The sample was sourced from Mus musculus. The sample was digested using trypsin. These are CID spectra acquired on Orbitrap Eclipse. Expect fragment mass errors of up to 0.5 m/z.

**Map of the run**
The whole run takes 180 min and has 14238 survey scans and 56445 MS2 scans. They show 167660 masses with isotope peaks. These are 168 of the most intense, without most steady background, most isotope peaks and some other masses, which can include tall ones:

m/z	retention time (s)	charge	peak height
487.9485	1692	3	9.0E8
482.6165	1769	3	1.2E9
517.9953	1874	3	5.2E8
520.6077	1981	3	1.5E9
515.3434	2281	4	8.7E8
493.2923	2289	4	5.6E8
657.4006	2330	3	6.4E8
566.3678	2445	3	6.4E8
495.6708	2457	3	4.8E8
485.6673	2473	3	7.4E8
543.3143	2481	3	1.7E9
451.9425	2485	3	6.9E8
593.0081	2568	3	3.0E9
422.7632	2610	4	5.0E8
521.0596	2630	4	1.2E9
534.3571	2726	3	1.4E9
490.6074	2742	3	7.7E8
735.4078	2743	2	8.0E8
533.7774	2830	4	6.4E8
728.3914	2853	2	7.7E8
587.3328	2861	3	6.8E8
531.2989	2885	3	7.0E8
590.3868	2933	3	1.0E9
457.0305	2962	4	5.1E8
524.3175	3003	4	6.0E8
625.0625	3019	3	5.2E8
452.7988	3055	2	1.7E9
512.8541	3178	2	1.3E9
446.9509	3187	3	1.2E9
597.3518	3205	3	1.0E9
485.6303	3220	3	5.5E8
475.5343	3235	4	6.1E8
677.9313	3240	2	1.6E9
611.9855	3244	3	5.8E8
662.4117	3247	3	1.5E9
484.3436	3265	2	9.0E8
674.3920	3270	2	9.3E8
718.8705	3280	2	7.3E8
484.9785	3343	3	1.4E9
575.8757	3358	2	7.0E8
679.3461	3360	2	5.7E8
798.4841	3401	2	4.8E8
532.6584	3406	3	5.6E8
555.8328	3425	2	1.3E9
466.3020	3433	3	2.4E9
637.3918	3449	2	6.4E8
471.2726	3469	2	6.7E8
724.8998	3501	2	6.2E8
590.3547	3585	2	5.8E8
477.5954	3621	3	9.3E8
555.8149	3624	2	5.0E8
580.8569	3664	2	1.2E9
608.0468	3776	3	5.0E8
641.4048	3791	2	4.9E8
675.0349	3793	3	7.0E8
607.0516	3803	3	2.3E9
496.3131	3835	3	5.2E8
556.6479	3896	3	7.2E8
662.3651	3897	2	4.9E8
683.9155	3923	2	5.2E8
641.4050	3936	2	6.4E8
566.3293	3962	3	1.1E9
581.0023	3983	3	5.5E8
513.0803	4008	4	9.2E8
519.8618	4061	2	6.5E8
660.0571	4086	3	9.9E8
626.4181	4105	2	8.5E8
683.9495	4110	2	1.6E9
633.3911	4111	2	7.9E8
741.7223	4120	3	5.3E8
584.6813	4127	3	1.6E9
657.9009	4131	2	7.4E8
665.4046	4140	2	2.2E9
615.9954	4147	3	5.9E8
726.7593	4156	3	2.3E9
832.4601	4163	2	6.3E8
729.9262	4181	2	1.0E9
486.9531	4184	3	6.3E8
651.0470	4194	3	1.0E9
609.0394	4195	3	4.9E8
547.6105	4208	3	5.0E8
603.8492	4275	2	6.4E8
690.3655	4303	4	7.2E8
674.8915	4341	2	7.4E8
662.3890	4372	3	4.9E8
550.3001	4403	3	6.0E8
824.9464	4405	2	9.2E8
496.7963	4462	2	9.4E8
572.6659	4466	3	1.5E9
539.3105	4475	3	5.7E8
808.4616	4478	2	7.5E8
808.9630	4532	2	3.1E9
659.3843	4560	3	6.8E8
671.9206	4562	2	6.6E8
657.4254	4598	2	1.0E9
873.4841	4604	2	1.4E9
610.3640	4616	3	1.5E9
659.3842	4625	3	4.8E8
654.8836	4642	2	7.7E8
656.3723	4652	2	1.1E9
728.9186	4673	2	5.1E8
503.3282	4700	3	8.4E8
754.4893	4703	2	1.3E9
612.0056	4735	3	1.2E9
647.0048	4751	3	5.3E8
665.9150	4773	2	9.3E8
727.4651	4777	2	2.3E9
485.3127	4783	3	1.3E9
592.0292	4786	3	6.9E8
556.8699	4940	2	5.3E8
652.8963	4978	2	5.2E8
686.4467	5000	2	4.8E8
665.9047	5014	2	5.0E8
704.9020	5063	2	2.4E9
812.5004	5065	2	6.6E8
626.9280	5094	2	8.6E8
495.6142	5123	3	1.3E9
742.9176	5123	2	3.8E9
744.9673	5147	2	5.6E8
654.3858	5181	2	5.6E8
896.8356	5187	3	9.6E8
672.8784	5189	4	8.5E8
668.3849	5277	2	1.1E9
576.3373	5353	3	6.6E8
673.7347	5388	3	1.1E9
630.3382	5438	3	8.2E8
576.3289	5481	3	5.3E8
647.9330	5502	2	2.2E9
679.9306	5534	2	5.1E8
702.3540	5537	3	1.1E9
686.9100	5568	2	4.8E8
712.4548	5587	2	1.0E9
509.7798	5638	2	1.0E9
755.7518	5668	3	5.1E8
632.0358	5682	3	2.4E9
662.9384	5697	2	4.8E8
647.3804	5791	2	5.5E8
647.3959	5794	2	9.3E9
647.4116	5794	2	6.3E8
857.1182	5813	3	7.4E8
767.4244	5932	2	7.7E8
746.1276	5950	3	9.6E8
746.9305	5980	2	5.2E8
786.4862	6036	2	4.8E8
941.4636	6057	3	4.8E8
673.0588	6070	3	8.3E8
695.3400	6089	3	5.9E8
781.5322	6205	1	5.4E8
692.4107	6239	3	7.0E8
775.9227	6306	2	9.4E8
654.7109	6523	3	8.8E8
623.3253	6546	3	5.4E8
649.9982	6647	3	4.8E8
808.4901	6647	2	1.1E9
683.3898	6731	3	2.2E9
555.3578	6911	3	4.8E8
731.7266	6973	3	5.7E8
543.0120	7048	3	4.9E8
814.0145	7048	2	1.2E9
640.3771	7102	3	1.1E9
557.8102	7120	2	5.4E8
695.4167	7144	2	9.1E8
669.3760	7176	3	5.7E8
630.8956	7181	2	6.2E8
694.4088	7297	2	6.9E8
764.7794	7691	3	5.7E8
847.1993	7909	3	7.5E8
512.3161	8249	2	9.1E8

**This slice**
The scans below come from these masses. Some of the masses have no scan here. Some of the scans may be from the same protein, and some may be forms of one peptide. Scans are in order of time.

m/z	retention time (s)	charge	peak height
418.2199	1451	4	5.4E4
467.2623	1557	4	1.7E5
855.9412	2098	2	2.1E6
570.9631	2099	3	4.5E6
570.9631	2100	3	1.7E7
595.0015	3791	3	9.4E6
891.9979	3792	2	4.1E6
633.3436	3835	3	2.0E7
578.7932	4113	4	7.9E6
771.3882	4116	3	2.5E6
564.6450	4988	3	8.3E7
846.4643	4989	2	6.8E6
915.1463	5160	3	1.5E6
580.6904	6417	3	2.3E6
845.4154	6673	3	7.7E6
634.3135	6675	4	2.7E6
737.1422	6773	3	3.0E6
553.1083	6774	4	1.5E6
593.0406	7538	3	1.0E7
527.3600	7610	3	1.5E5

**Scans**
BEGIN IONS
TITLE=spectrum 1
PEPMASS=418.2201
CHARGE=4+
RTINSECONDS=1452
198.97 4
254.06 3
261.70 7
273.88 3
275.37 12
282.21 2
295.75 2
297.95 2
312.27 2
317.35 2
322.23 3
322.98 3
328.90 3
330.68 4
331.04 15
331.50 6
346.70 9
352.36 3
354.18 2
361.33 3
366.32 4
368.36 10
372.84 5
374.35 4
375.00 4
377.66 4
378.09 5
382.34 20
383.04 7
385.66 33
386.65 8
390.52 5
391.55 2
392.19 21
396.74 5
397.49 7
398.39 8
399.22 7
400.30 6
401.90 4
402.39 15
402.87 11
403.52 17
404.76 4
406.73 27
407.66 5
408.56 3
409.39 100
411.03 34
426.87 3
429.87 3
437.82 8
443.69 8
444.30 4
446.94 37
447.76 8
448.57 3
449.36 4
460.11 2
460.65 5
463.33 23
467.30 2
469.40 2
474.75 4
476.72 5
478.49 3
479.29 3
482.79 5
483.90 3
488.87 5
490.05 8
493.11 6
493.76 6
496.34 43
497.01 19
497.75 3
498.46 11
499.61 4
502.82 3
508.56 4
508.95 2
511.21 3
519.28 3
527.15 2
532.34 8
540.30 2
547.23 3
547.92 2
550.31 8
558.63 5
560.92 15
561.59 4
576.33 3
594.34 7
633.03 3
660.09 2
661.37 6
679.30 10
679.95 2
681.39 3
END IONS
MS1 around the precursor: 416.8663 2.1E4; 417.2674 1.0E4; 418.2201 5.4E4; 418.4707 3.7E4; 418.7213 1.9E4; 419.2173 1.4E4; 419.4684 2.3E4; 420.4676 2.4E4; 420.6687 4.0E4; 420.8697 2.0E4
Interpreted peaks: y2 = 312.27; y6 2+ = 346.70; y7 2+ = 382.34; y11 3+ = 403.52; y8 2+ = 446.94; b2 = 463.33; y9 2+ = 496.34; y4 = 498.46; y4 isotope = 499.61; b3-H2O = 532.34; b3 = 550.31; y10 2+ = 560.92; b4 = 679.30
Call: (+304.21)-TGSEVEAHGVSHR - confident
Protein: Synemin (Synm, Q70IV5)

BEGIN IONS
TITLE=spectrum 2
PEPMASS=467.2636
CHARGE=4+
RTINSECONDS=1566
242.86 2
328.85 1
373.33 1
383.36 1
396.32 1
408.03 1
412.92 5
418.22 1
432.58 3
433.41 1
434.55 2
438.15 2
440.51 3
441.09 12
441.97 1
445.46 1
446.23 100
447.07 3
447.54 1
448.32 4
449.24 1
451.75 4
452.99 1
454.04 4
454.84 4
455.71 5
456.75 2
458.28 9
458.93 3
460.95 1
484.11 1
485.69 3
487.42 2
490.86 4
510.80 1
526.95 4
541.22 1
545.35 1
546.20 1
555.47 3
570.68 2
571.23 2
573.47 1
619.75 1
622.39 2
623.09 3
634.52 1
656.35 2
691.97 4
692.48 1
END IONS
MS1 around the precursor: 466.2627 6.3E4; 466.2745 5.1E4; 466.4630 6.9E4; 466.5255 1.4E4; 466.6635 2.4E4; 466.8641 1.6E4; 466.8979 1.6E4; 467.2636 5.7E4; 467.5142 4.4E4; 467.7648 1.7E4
Interpreted peaks: b2 2+ = 412.92; b4 2+ = 526.95; b5 2+ = 555.47; y6 = 656.35; b8 2+ = 691.97
Call: (+304.21)-SK(+304.21)VEGTGDTHAR - probable
Protein: Synemin (Synm, Q70IV5)

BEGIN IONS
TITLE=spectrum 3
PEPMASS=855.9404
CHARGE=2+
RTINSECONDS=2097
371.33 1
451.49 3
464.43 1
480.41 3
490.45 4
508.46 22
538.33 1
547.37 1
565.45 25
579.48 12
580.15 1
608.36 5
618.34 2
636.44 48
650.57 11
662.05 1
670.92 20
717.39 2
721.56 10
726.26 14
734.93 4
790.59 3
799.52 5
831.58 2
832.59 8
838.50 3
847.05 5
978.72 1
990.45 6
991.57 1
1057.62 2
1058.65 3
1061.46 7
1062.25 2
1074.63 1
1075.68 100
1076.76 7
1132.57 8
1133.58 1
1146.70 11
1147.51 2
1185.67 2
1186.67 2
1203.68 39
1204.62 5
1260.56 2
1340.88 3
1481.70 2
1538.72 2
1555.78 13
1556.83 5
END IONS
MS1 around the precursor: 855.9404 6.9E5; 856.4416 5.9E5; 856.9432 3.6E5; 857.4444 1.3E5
Interpreted peaks: y1 = 451.49; a4 = 480.41; y2 or b4 = 508.46; b5 = 565.45; y3 = 579.48; a6 = 608.36; b6 = 636.44; y4 = 650.57; y11 2+ = 670.92; y5 = 721.56; y12-H2O 2+ = 726.26; y12 2+ = 734.93; y13-H2O 2+ = 790.59; y13 2+ = 799.52; y6-NH3 = 832.59; prec-H2O 2+ = 847.05; b9 = 990.45; b9 isotope = 991.57; y8-H2O = 1057.62; y8-NH3 = 1058.65; b10 = 1061.46; y8 = 1075.68; y8 isotope = 1076.76; b11 = 1132.57; b11 isotope = 1133.58; y9 = 1146.70; y9 isotope = 1147.51; y10 or b12 = 1203.68; y11 = 1340.88
Call: (+42.01)-AEQHGAPEQAAAGK(+304.21) - confident
Protein: Beta-crystallin B3 (Crybb3, Q9JJU9)

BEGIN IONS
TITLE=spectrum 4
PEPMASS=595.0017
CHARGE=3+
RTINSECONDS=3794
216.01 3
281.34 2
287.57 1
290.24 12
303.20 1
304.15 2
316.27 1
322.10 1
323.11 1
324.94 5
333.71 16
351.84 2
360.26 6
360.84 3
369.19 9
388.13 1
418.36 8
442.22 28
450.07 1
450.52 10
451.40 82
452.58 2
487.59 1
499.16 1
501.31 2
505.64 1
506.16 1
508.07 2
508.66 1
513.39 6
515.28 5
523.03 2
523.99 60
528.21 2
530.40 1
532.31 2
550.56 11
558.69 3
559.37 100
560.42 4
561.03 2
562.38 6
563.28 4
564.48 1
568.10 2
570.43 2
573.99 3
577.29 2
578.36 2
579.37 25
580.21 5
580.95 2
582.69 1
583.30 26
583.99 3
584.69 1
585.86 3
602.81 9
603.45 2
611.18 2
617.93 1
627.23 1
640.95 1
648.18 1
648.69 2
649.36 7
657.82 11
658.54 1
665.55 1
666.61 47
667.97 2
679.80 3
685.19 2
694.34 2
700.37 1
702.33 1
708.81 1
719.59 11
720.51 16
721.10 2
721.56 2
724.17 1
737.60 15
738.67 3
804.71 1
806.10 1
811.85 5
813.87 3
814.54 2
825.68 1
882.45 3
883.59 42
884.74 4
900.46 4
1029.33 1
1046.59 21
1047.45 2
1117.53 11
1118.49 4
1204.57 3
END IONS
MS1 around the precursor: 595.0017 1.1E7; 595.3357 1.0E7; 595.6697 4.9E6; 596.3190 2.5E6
Interpreted peaks: y2 2+ = 290.24; y3 2+ = 333.71; y4 2+ = 369.19; b1 = 418.36; y1 = 451.40; y1 isotope = 452.58; b6 2+ = 523.99; b7-H2O 2+ = 550.56; b7 2+ = 559.37; y2-NH3 = 562.38; a3 = 578.36; y2 = 579.37; y2 isotope = 580.21; b8 2+ = 602.81; y3-NH3 = 649.36; b9-H2O 2+ = 657.82; y3 = 666.61; y4-H2O = 719.59; b4 = 720.51; y4 = 737.60; y4 isotope = 738.67; b5 = 883.59; b5 isotope = 884.74; y5 = 900.46; b6 = 1046.59; b6 isotope = 1047.45; b7 = 1117.53; b7 isotope = 1118.49; b8 = 1204.57
Call: (+304.21)-ISTNYYASQK(+304.21) - confident
Protein: Endoplasmin (Hsp90b1, P08113)

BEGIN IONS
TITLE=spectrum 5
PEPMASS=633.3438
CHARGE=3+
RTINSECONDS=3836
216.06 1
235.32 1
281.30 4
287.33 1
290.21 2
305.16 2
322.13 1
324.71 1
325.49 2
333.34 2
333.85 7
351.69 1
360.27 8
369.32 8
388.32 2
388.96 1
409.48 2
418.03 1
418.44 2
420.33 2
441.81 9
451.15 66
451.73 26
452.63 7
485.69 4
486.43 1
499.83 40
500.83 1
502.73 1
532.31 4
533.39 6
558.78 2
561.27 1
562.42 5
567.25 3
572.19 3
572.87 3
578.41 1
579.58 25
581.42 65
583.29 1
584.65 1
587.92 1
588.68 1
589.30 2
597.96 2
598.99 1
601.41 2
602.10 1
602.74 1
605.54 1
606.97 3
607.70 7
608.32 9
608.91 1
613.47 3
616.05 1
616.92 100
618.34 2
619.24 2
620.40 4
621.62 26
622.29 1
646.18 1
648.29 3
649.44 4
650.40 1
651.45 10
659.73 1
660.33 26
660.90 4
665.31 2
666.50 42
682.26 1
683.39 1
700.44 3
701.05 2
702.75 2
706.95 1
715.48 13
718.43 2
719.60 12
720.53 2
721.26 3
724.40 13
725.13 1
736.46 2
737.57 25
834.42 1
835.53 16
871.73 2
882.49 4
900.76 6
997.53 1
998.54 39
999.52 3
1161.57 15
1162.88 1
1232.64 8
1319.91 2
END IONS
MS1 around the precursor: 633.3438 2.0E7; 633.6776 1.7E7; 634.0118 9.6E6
Against scan 4, the neutral mass is about 115.03 Da heavier. The peaks in common include scan 4's y2, y3, y3 2+, y4, y4 2+ and y5. Shifted by that mass, divided by the ion's charge: scan 4's b1 to 533.39 (b2 here), b4 to 835.53 (b5 here), b5 to 998.54 (b6 here), b6 to 1161.57 (b7 here), b6 2+ to 581.42 (b7 2+ here).
Interpreted peaks: y3 2+ = 333.85; y4 2+ = 369.32; y5-H2O 2+ = 441.81; y5 2+ or y1 = 451.15; b6 2+ = 499.83; y6 2+ = 532.31; b2 = 533.39; y2-NH3 = 562.42; y2 = 579.58; b7 2+ = 581.42; y7 2+ = 589.30; b8 2+ = 616.92; b3 = 620.40; y3-NH3 = 649.44; y3-NH3 isotope = 650.40; b9-H2O 2+ = 651.45; b9 2+ = 660.33; y3 = 666.50; b10-H2O 2+ = 715.48; y4-H2O = 719.60; b10 2+ = 724.40; y4 = 737.57; b5 = 835.53; y5 = 900.76; b6 = 998.54; b6 isotope = 999.52; b7 = 1161.57; b8 = 1232.64; b9 = 1319.91
Call: (+304.21)-DISTNYYASQK(+304.21) - confident
Protein: Endoplasmin (Hsp90b1, P08113)

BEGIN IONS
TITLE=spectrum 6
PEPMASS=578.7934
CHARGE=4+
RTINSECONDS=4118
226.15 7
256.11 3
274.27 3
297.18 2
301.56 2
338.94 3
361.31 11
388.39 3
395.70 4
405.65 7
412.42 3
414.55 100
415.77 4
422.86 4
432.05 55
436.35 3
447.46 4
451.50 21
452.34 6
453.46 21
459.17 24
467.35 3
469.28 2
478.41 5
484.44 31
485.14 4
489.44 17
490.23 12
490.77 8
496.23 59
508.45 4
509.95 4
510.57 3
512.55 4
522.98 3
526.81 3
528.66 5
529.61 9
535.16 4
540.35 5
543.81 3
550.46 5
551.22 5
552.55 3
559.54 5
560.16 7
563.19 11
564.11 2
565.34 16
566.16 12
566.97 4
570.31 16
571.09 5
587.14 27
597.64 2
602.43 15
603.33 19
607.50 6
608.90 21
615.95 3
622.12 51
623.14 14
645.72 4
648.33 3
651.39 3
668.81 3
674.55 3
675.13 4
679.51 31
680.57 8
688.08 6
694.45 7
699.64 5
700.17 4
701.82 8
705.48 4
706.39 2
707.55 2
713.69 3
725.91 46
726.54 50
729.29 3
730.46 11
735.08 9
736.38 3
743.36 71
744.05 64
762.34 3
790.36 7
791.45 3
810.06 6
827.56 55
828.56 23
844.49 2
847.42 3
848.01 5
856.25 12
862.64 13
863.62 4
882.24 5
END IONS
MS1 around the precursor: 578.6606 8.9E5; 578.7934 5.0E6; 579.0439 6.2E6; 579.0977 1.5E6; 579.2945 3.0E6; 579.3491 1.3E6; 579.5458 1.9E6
Interpreted peaks: y2 = 274.27; y3 = 361.31; y7 2+ or a1 = 414.55; y4 = 489.44; b5 2+ = 529.61; b6 2+ = 587.14; y5 = 602.43; b8 2+ = 679.51; y6 = 730.46; b9 2+ = 743.36; y7 = 827.56; y7 isotope = 828.56; b11 2+ = 856.25
Call: (+304.21)-HWNEWDANQPQLQSVR - confident
Protein: Beta-crystallin B3 (Crybb3, Q9JJU9)

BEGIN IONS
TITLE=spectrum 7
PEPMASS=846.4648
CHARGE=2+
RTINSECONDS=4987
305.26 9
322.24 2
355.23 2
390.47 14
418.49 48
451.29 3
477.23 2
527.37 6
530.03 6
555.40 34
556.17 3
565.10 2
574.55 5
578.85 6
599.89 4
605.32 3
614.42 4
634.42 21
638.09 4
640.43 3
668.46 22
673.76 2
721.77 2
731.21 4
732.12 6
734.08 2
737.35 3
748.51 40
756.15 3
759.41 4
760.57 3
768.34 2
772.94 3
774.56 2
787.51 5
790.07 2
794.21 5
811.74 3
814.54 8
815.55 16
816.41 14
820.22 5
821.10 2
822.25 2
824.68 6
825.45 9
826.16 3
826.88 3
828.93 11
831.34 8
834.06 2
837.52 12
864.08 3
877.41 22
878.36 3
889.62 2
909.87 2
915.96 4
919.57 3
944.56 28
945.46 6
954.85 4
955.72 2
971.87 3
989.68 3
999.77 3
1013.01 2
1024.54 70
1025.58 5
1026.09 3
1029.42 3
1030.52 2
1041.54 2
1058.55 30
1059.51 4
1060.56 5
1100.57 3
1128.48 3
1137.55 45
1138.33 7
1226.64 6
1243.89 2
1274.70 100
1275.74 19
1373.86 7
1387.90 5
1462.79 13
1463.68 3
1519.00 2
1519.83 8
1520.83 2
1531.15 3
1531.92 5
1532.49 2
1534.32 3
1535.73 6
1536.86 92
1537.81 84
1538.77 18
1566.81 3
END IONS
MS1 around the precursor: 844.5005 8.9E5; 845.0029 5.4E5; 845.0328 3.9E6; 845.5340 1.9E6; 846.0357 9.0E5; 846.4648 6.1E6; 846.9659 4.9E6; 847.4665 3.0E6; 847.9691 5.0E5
Interpreted peaks: a1 = 390.47; b1 = 418.49; a2 = 527.37; b2 = 555.40; y6 = 634.42; a3 = 640.43; b3 = 668.46; y7 = 748.51; a4 = 787.51; b4 = 815.55; prec-H2O 2+ = 837.52; y8 = 877.41; y8 isotope = 878.36; b5 = 944.56; b5 isotope = 945.46; y9 = 1024.54; y9 isotope = 1025.58; b6-NH3 = 1041.54; b6 = 1058.55; b6 isotope = 1059.51; y10 = 1137.55; b8 = 1226.64; y11 = 1274.70; y11 isotope = 1275.74; b9 = 1373.86
Call: (+304.21)-LHLFENPAFSGR - confident
Protein: Beta-crystallin B3 (Crybb3, Q9JJU9)

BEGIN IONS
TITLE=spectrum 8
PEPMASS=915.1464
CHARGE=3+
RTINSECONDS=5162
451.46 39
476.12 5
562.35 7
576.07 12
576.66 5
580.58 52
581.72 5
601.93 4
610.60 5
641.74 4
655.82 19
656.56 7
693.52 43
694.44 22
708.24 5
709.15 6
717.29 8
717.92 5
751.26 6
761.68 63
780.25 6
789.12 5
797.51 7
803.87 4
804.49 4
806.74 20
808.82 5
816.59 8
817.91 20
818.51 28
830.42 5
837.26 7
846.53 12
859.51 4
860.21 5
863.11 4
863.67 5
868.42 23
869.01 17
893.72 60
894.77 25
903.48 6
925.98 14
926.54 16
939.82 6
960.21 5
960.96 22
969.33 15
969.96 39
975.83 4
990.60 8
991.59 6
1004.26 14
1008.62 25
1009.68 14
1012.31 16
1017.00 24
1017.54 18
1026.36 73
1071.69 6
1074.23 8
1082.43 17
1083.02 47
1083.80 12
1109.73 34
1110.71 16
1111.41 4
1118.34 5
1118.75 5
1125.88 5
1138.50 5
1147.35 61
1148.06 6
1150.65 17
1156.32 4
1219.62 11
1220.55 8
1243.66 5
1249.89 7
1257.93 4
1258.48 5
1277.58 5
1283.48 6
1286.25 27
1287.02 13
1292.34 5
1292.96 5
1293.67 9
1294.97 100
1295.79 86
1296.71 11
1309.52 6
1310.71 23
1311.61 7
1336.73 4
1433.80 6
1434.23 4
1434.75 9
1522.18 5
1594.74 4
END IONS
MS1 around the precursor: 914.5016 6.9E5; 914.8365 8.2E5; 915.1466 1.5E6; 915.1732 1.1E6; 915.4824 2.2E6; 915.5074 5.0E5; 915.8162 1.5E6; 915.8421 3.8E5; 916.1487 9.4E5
Interpreted peaks: y1 = 451.46; b7 2+ = 576.07; y2 = 580.58; y2 isotope = 581.72; b8 2+ = 655.82; y3 = 693.52; y3 isotope = 694.44; b10 2+ = 761.68; y11 2+ = 797.51; y4 = 806.74; b11 2+ = 817.91; b4-NH3 = 846.53; b4 = 863.67; b12 2+ = 868.42; y5 = 893.72; y5 isotope = 894.77; b13 2+ = 925.98; y6 = 1008.62; y6 isotope = 1009.68; b15-H2O 2+ = 1017.00; b15 2+ = 1026.36; b16 2+ = 1083.02; y7 = 1109.73; y7 isotope = 1110.71; b17 2+ = 1147.35; b7 = 1150.65; b8-NH3 = 1293.67; b8 = 1310.71; b8 isotope = 1311.61
Call: (+304.21)-RC(+57.02)ELSAEC(+57.02)PNLTDSLLEK(+304.21) - confident
Protein: Beta-crystallin B3 (Crybb3, Q9JJU9)

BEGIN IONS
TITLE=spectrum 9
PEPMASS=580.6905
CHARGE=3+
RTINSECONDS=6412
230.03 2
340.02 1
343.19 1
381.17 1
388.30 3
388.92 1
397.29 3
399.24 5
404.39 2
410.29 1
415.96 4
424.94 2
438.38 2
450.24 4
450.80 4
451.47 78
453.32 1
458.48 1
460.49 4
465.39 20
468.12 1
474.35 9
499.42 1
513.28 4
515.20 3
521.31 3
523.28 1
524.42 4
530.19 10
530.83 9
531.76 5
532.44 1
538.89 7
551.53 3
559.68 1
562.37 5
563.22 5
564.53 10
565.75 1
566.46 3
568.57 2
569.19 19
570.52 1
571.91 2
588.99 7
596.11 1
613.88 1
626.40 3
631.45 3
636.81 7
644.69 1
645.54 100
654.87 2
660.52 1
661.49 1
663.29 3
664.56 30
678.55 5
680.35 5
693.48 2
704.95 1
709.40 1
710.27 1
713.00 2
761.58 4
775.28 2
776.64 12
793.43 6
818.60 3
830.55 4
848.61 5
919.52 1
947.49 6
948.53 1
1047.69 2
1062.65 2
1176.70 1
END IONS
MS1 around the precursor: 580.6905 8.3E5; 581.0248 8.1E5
Interpreted peaks: y4 2+ = 397.29; b5-H2O 2+ = 415.96; y1 = 451.47; b6-H2O 2+ = 465.39; b6 2+ = 474.35; y7-H2O 2+ = 530.19; y7 2+ = 538.89; b2 = 551.53; y2 = 564.53; b8 2+ = 588.99; b9 2+ = 645.54; b3 = 664.56; y3 = 678.55; b4 = 761.58; y4-NH3 = 776.64; y4 = 793.43; b5-H2O = 830.55; b5 = 848.61; b7 = 1062.65; b8 = 1176.70
Call: (+304.21)-VFLPSVDNLK(+304.21) - confident
Protein: VIP36-like protein (Lman2l, P59481)

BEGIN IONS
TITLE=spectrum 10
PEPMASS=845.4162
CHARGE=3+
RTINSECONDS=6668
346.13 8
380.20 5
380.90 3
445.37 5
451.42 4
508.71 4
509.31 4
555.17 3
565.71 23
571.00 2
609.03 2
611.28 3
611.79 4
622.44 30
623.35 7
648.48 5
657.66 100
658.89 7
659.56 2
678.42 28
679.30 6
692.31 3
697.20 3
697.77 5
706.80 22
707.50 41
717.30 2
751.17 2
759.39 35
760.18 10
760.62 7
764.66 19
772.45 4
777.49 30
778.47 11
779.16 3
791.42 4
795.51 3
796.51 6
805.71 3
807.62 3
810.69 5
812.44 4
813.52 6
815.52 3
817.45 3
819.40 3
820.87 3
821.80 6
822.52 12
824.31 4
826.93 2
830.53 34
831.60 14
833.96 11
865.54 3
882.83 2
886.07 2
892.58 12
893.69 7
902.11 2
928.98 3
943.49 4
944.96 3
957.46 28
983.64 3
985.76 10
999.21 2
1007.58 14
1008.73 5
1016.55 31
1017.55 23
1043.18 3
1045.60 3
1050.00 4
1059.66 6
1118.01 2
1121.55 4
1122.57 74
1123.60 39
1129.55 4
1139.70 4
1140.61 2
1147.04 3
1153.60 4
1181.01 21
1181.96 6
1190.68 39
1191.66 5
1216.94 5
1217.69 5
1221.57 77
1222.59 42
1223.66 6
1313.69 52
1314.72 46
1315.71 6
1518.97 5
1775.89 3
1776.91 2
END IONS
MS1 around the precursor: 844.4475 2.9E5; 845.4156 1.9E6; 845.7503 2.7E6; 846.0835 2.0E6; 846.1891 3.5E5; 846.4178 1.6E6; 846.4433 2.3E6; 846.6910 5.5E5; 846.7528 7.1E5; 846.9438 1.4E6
Interpreted peaks: y9 2+ = 565.71; y10 2+ = 609.03; y5 = 622.44; y5 isotope = 623.35; y11 2+ or y17 3+ = 657.66; b3 = 678.42; b3 isotope = 679.30; y12 2+ = 706.80; y6 = 759.39; y13 2+ = 764.66; b4 = 777.49; b4 isotope = 778.47; y7-H2O = 812.44; y7 = 830.53; y7 isotope = 831.60; b5 = 892.58; b5 isotope = 893.69; y16 2+ = 928.98; b14 2+ = 957.46; y17 2+ or b15 2+ = 985.76; b6 = 1007.58; b6 isotope = 1008.73; y8 = 1016.55; y8 isotope = 1017.55; b7 = 1122.57; b7 isotope = 1123.60; y9 = 1129.55; b18 2+ = 1181.01; b8 = 1221.57; b8 isotope = 1222.59; y11 = 1313.69; y11 isotope = 1314.72; b11 = 1518.97; b13 = 1775.89; b13 isotope = 1776.91
Call: (+304.21)-MEIVDDDVPSLWAHGFQDR - confident
Protein: Beta-crystallin B3 (Crybb3, Q9JJU9)

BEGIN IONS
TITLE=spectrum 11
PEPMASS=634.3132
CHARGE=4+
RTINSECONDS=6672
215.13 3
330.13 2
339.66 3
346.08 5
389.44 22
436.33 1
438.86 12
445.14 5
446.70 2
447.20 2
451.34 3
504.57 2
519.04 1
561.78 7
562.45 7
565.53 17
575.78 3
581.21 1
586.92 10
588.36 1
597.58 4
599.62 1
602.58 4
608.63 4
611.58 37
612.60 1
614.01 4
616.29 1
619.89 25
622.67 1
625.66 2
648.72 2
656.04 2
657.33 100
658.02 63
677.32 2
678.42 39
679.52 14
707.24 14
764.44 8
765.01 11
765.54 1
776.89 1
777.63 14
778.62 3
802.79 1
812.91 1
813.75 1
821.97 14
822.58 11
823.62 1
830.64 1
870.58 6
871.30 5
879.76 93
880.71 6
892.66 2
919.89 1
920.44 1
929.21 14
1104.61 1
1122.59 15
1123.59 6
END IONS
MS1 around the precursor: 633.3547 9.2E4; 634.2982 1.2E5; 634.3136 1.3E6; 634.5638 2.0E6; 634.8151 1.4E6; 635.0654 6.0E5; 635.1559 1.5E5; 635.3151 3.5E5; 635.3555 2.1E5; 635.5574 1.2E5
The same neutral mass as scan 10, in a different charge state and at about the same time. Shared peaks include scan 10's b3, b4, b7, y12 2+, y13 2+ and y16 2+.
Interpreted peaks: b4 2+ = 389.44; y11 3+ = 438.86; y15 3+ = 586.92; b8 2+ = 611.58; y16 3+ = 619.89; y11 2+ = 657.33; b3 = 678.42; b3 isotope = 679.52; y12 2+ = 707.24; y13 2+ = 764.44; b4 = 777.63; b4 isotope = 778.62; y14 2+ = 821.97; y15-H2O 2+ = 870.58; y15 2+ = 879.76; y16 2+ = 929.21; b7 = 1122.59; b7 isotope = 1123.59
Call: (+304.21)-MEIVDDDVPSLWAHGFQDR - confident
Protein: Beta-crystallin B3 (Crybb3, Q9JJU9)

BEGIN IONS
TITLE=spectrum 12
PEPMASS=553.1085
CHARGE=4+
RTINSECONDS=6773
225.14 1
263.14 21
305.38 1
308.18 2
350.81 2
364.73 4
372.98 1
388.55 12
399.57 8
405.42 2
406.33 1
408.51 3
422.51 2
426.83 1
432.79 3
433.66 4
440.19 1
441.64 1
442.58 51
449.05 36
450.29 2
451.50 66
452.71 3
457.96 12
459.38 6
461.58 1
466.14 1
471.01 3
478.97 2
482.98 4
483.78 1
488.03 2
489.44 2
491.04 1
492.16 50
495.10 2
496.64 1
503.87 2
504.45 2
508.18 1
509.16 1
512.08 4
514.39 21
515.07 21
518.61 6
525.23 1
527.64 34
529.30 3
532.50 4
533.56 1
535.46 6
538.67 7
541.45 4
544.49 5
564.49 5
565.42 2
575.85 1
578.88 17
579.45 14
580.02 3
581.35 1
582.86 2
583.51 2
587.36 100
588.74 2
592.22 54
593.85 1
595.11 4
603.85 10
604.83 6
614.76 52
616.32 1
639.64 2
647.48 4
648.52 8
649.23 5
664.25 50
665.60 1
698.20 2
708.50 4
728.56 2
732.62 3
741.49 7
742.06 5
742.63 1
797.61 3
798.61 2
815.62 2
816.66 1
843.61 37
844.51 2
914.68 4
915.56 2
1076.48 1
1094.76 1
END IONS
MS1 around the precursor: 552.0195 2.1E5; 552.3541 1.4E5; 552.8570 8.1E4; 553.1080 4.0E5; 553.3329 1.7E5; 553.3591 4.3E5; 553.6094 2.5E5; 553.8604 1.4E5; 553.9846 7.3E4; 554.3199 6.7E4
Interpreted peaks: y2 2+ = 442.58; b6-H2O 2+ = 449.05; y1 = 451.50; b6 2+ = 457.96; y3 2+ = 492.16; b7 2+ = 514.39; y4 2+ = 527.64; b8 2+ = 578.88; a3 = 587.36; y5 2+ = 592.22; b9 2+ = 614.76; y6 2+ = 648.52; b10 2+ = 664.25; y7 2+ = 698.20; y8 2+ = 741.49; b5 = 815.62; b5 isotope = 816.66; b6 = 914.68; b6 isotope = 915.56
Call: (+304.21)-VNPLSVLEAVK(+304.21)K(+304.21) - confident
Protein: Peroxiredoxin-like 2A (Prxl2a, Q9CYH2)

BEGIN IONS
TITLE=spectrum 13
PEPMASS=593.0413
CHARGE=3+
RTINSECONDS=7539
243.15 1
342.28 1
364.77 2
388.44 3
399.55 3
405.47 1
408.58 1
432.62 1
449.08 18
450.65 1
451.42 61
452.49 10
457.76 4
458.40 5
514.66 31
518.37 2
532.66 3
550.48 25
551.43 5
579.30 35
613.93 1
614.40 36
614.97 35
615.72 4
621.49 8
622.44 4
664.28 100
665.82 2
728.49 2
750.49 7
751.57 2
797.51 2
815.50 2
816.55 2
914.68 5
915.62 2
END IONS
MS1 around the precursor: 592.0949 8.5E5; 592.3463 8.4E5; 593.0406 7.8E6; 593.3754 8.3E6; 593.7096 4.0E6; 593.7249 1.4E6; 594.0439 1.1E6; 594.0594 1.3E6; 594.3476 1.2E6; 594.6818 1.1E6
Compared with scan 12, the neutral mass is about 432.30 Da lighter. The peaks in common include scan 12's b6, b6 2+, b7 2+, b8 2+, b9 2+, b10 2+ and y1.
Interpreted peaks: b5-H2O 2+ = 399.55; b6-H2O 2+ = 449.08; y1 = 451.42; y1 isotope = 452.49; b6 2+ = 457.76; b7 2+ = 514.66; y2 = 550.48; y2 isotope = 551.43; b8 2+ = 579.30; b9 2+ = 614.40; y3 = 621.49; y3 isotope = 622.44; b10 2+ = 664.28; y4 = 750.49; y4 isotope = 751.57; b6 = 914.68; b6 isotope = 915.62
Call: (+304.21)-VNPLSVLEAVK(+304.21) - confident
Protein: Peroxiredoxin-like 2A (Prxl2a, Q9CYH2)

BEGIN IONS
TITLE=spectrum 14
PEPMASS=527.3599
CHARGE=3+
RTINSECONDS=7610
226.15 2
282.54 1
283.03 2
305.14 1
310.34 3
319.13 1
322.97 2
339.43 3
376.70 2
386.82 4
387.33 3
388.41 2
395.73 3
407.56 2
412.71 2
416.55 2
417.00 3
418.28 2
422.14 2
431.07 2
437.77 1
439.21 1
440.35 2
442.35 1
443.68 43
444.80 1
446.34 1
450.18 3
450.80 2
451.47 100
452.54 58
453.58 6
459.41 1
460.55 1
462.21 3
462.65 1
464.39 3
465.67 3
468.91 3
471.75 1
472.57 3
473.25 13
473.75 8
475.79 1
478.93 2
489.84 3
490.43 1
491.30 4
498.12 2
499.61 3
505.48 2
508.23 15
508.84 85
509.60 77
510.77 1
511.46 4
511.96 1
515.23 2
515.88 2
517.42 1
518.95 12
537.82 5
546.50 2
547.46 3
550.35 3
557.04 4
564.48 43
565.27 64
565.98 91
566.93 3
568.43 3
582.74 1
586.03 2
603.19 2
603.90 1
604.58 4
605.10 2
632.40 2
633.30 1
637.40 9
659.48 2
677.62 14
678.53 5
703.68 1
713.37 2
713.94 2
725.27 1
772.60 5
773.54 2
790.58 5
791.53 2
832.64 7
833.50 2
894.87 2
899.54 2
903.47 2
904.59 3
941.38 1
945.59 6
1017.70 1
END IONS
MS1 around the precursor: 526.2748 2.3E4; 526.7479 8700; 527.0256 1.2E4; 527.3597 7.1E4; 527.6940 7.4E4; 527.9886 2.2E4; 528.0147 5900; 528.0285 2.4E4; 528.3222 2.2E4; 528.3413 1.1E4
Interpreted peaks: b6-H2O 2+ = 443.68; y1 = 451.47; b7 2+ = 508.84; y2-NH3 = 547.46; y2 = 564.48; b8 2+ = 565.27; a3 = 604.58; y3 = 677.62; y3 isotope = 678.53
Call: (+304.21)-TLLASILLK(+304.21) - confident
Protein: Ras GTPase-activating protein 1 (Rasa1, E9PYG6)

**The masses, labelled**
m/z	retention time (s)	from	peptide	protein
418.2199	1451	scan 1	(+304.21)-TGSEVEAHGVSHR	Synm
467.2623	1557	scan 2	(+304.21)-SK(+304.21)VEGTGDTHAR	Synm
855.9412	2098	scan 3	(+42.01)-AEQHGAPEQAAAGK(+304.21)	Crybb3
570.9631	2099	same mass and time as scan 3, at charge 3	(+42.01)-AEQHGAPEQAAAGK(+304.21)	Crybb3
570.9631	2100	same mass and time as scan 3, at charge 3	(+42.01)-AEQHGAPEQAAAGK(+304.21)	Crybb3
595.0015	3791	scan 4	(+304.21)-ISTNYYASQK(+304.21)	Hsp90b1
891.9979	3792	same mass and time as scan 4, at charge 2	(+304.21)-ISTNYYASQK(+304.21)	Hsp90b1
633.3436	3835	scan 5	(+304.21)-DISTNYYASQK(+304.21)	Hsp90b1
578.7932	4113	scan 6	(+304.21)-HWNEWDANQPQLQSVR	Crybb3
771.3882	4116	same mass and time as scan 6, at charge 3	(+304.21)-HWNEWDANQPQLQSVR	Crybb3
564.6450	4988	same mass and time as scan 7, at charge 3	(+304.21)-LHLFENPAFSGR	Crybb3
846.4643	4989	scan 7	(+304.21)-LHLFENPAFSGR	Crybb3
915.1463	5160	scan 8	(+304.21)-RC(+57.02)ELSAEC(+57.02)PNLTDSLLEK(+304.21)	Crybb3
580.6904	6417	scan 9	(+304.21)-VFLPSVDNLK(+304.21)	Lman2l
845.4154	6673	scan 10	(+304.21)-MEIVDDDVPSLWAHGFQDR	Crybb3
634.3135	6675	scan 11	(+304.21)-MEIVDDDVPSLWAHGFQDR	Crybb3
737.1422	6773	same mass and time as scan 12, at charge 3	(+304.21)-VNPLSVLEAVK(+304.21)K(+304.21)	Prxl2a
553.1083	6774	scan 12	(+304.21)-VNPLSVLEAVK(+304.21)K(+304.21)	Prxl2a
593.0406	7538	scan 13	(+304.21)-VNPLSVLEAVK(+304.21)	Prxl2a
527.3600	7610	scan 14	(+304.21)-TLLASILLK(+304.21)	Rasa1

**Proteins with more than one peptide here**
- Scans 1 and 2: 2 peptides of Synemin (Synm, Q70IV5). These scans cover residues 450-461 and 1469-1481 of its 1561 residues.
- Scans 3, 6, 7, 8, 10 and 11: 5 peptides of Beta-crystallin B3 (Crybb3, Q9JJU9). These scans cover residues 2-15, 38-55, 116-127, 129-147 and 180-195 of its 211 residues.
- Scans 4 and 5: 2 peptides of Endoplasmin (Hsp90b1, P08113). These scans cover residues 672-682 of its 802 residues.
- Scans 12 and 13: 2 peptides of Peroxiredoxin-like 2A (Prxl2a, Q9CYH2). These scans cover residues 196-207 of its 218 residues.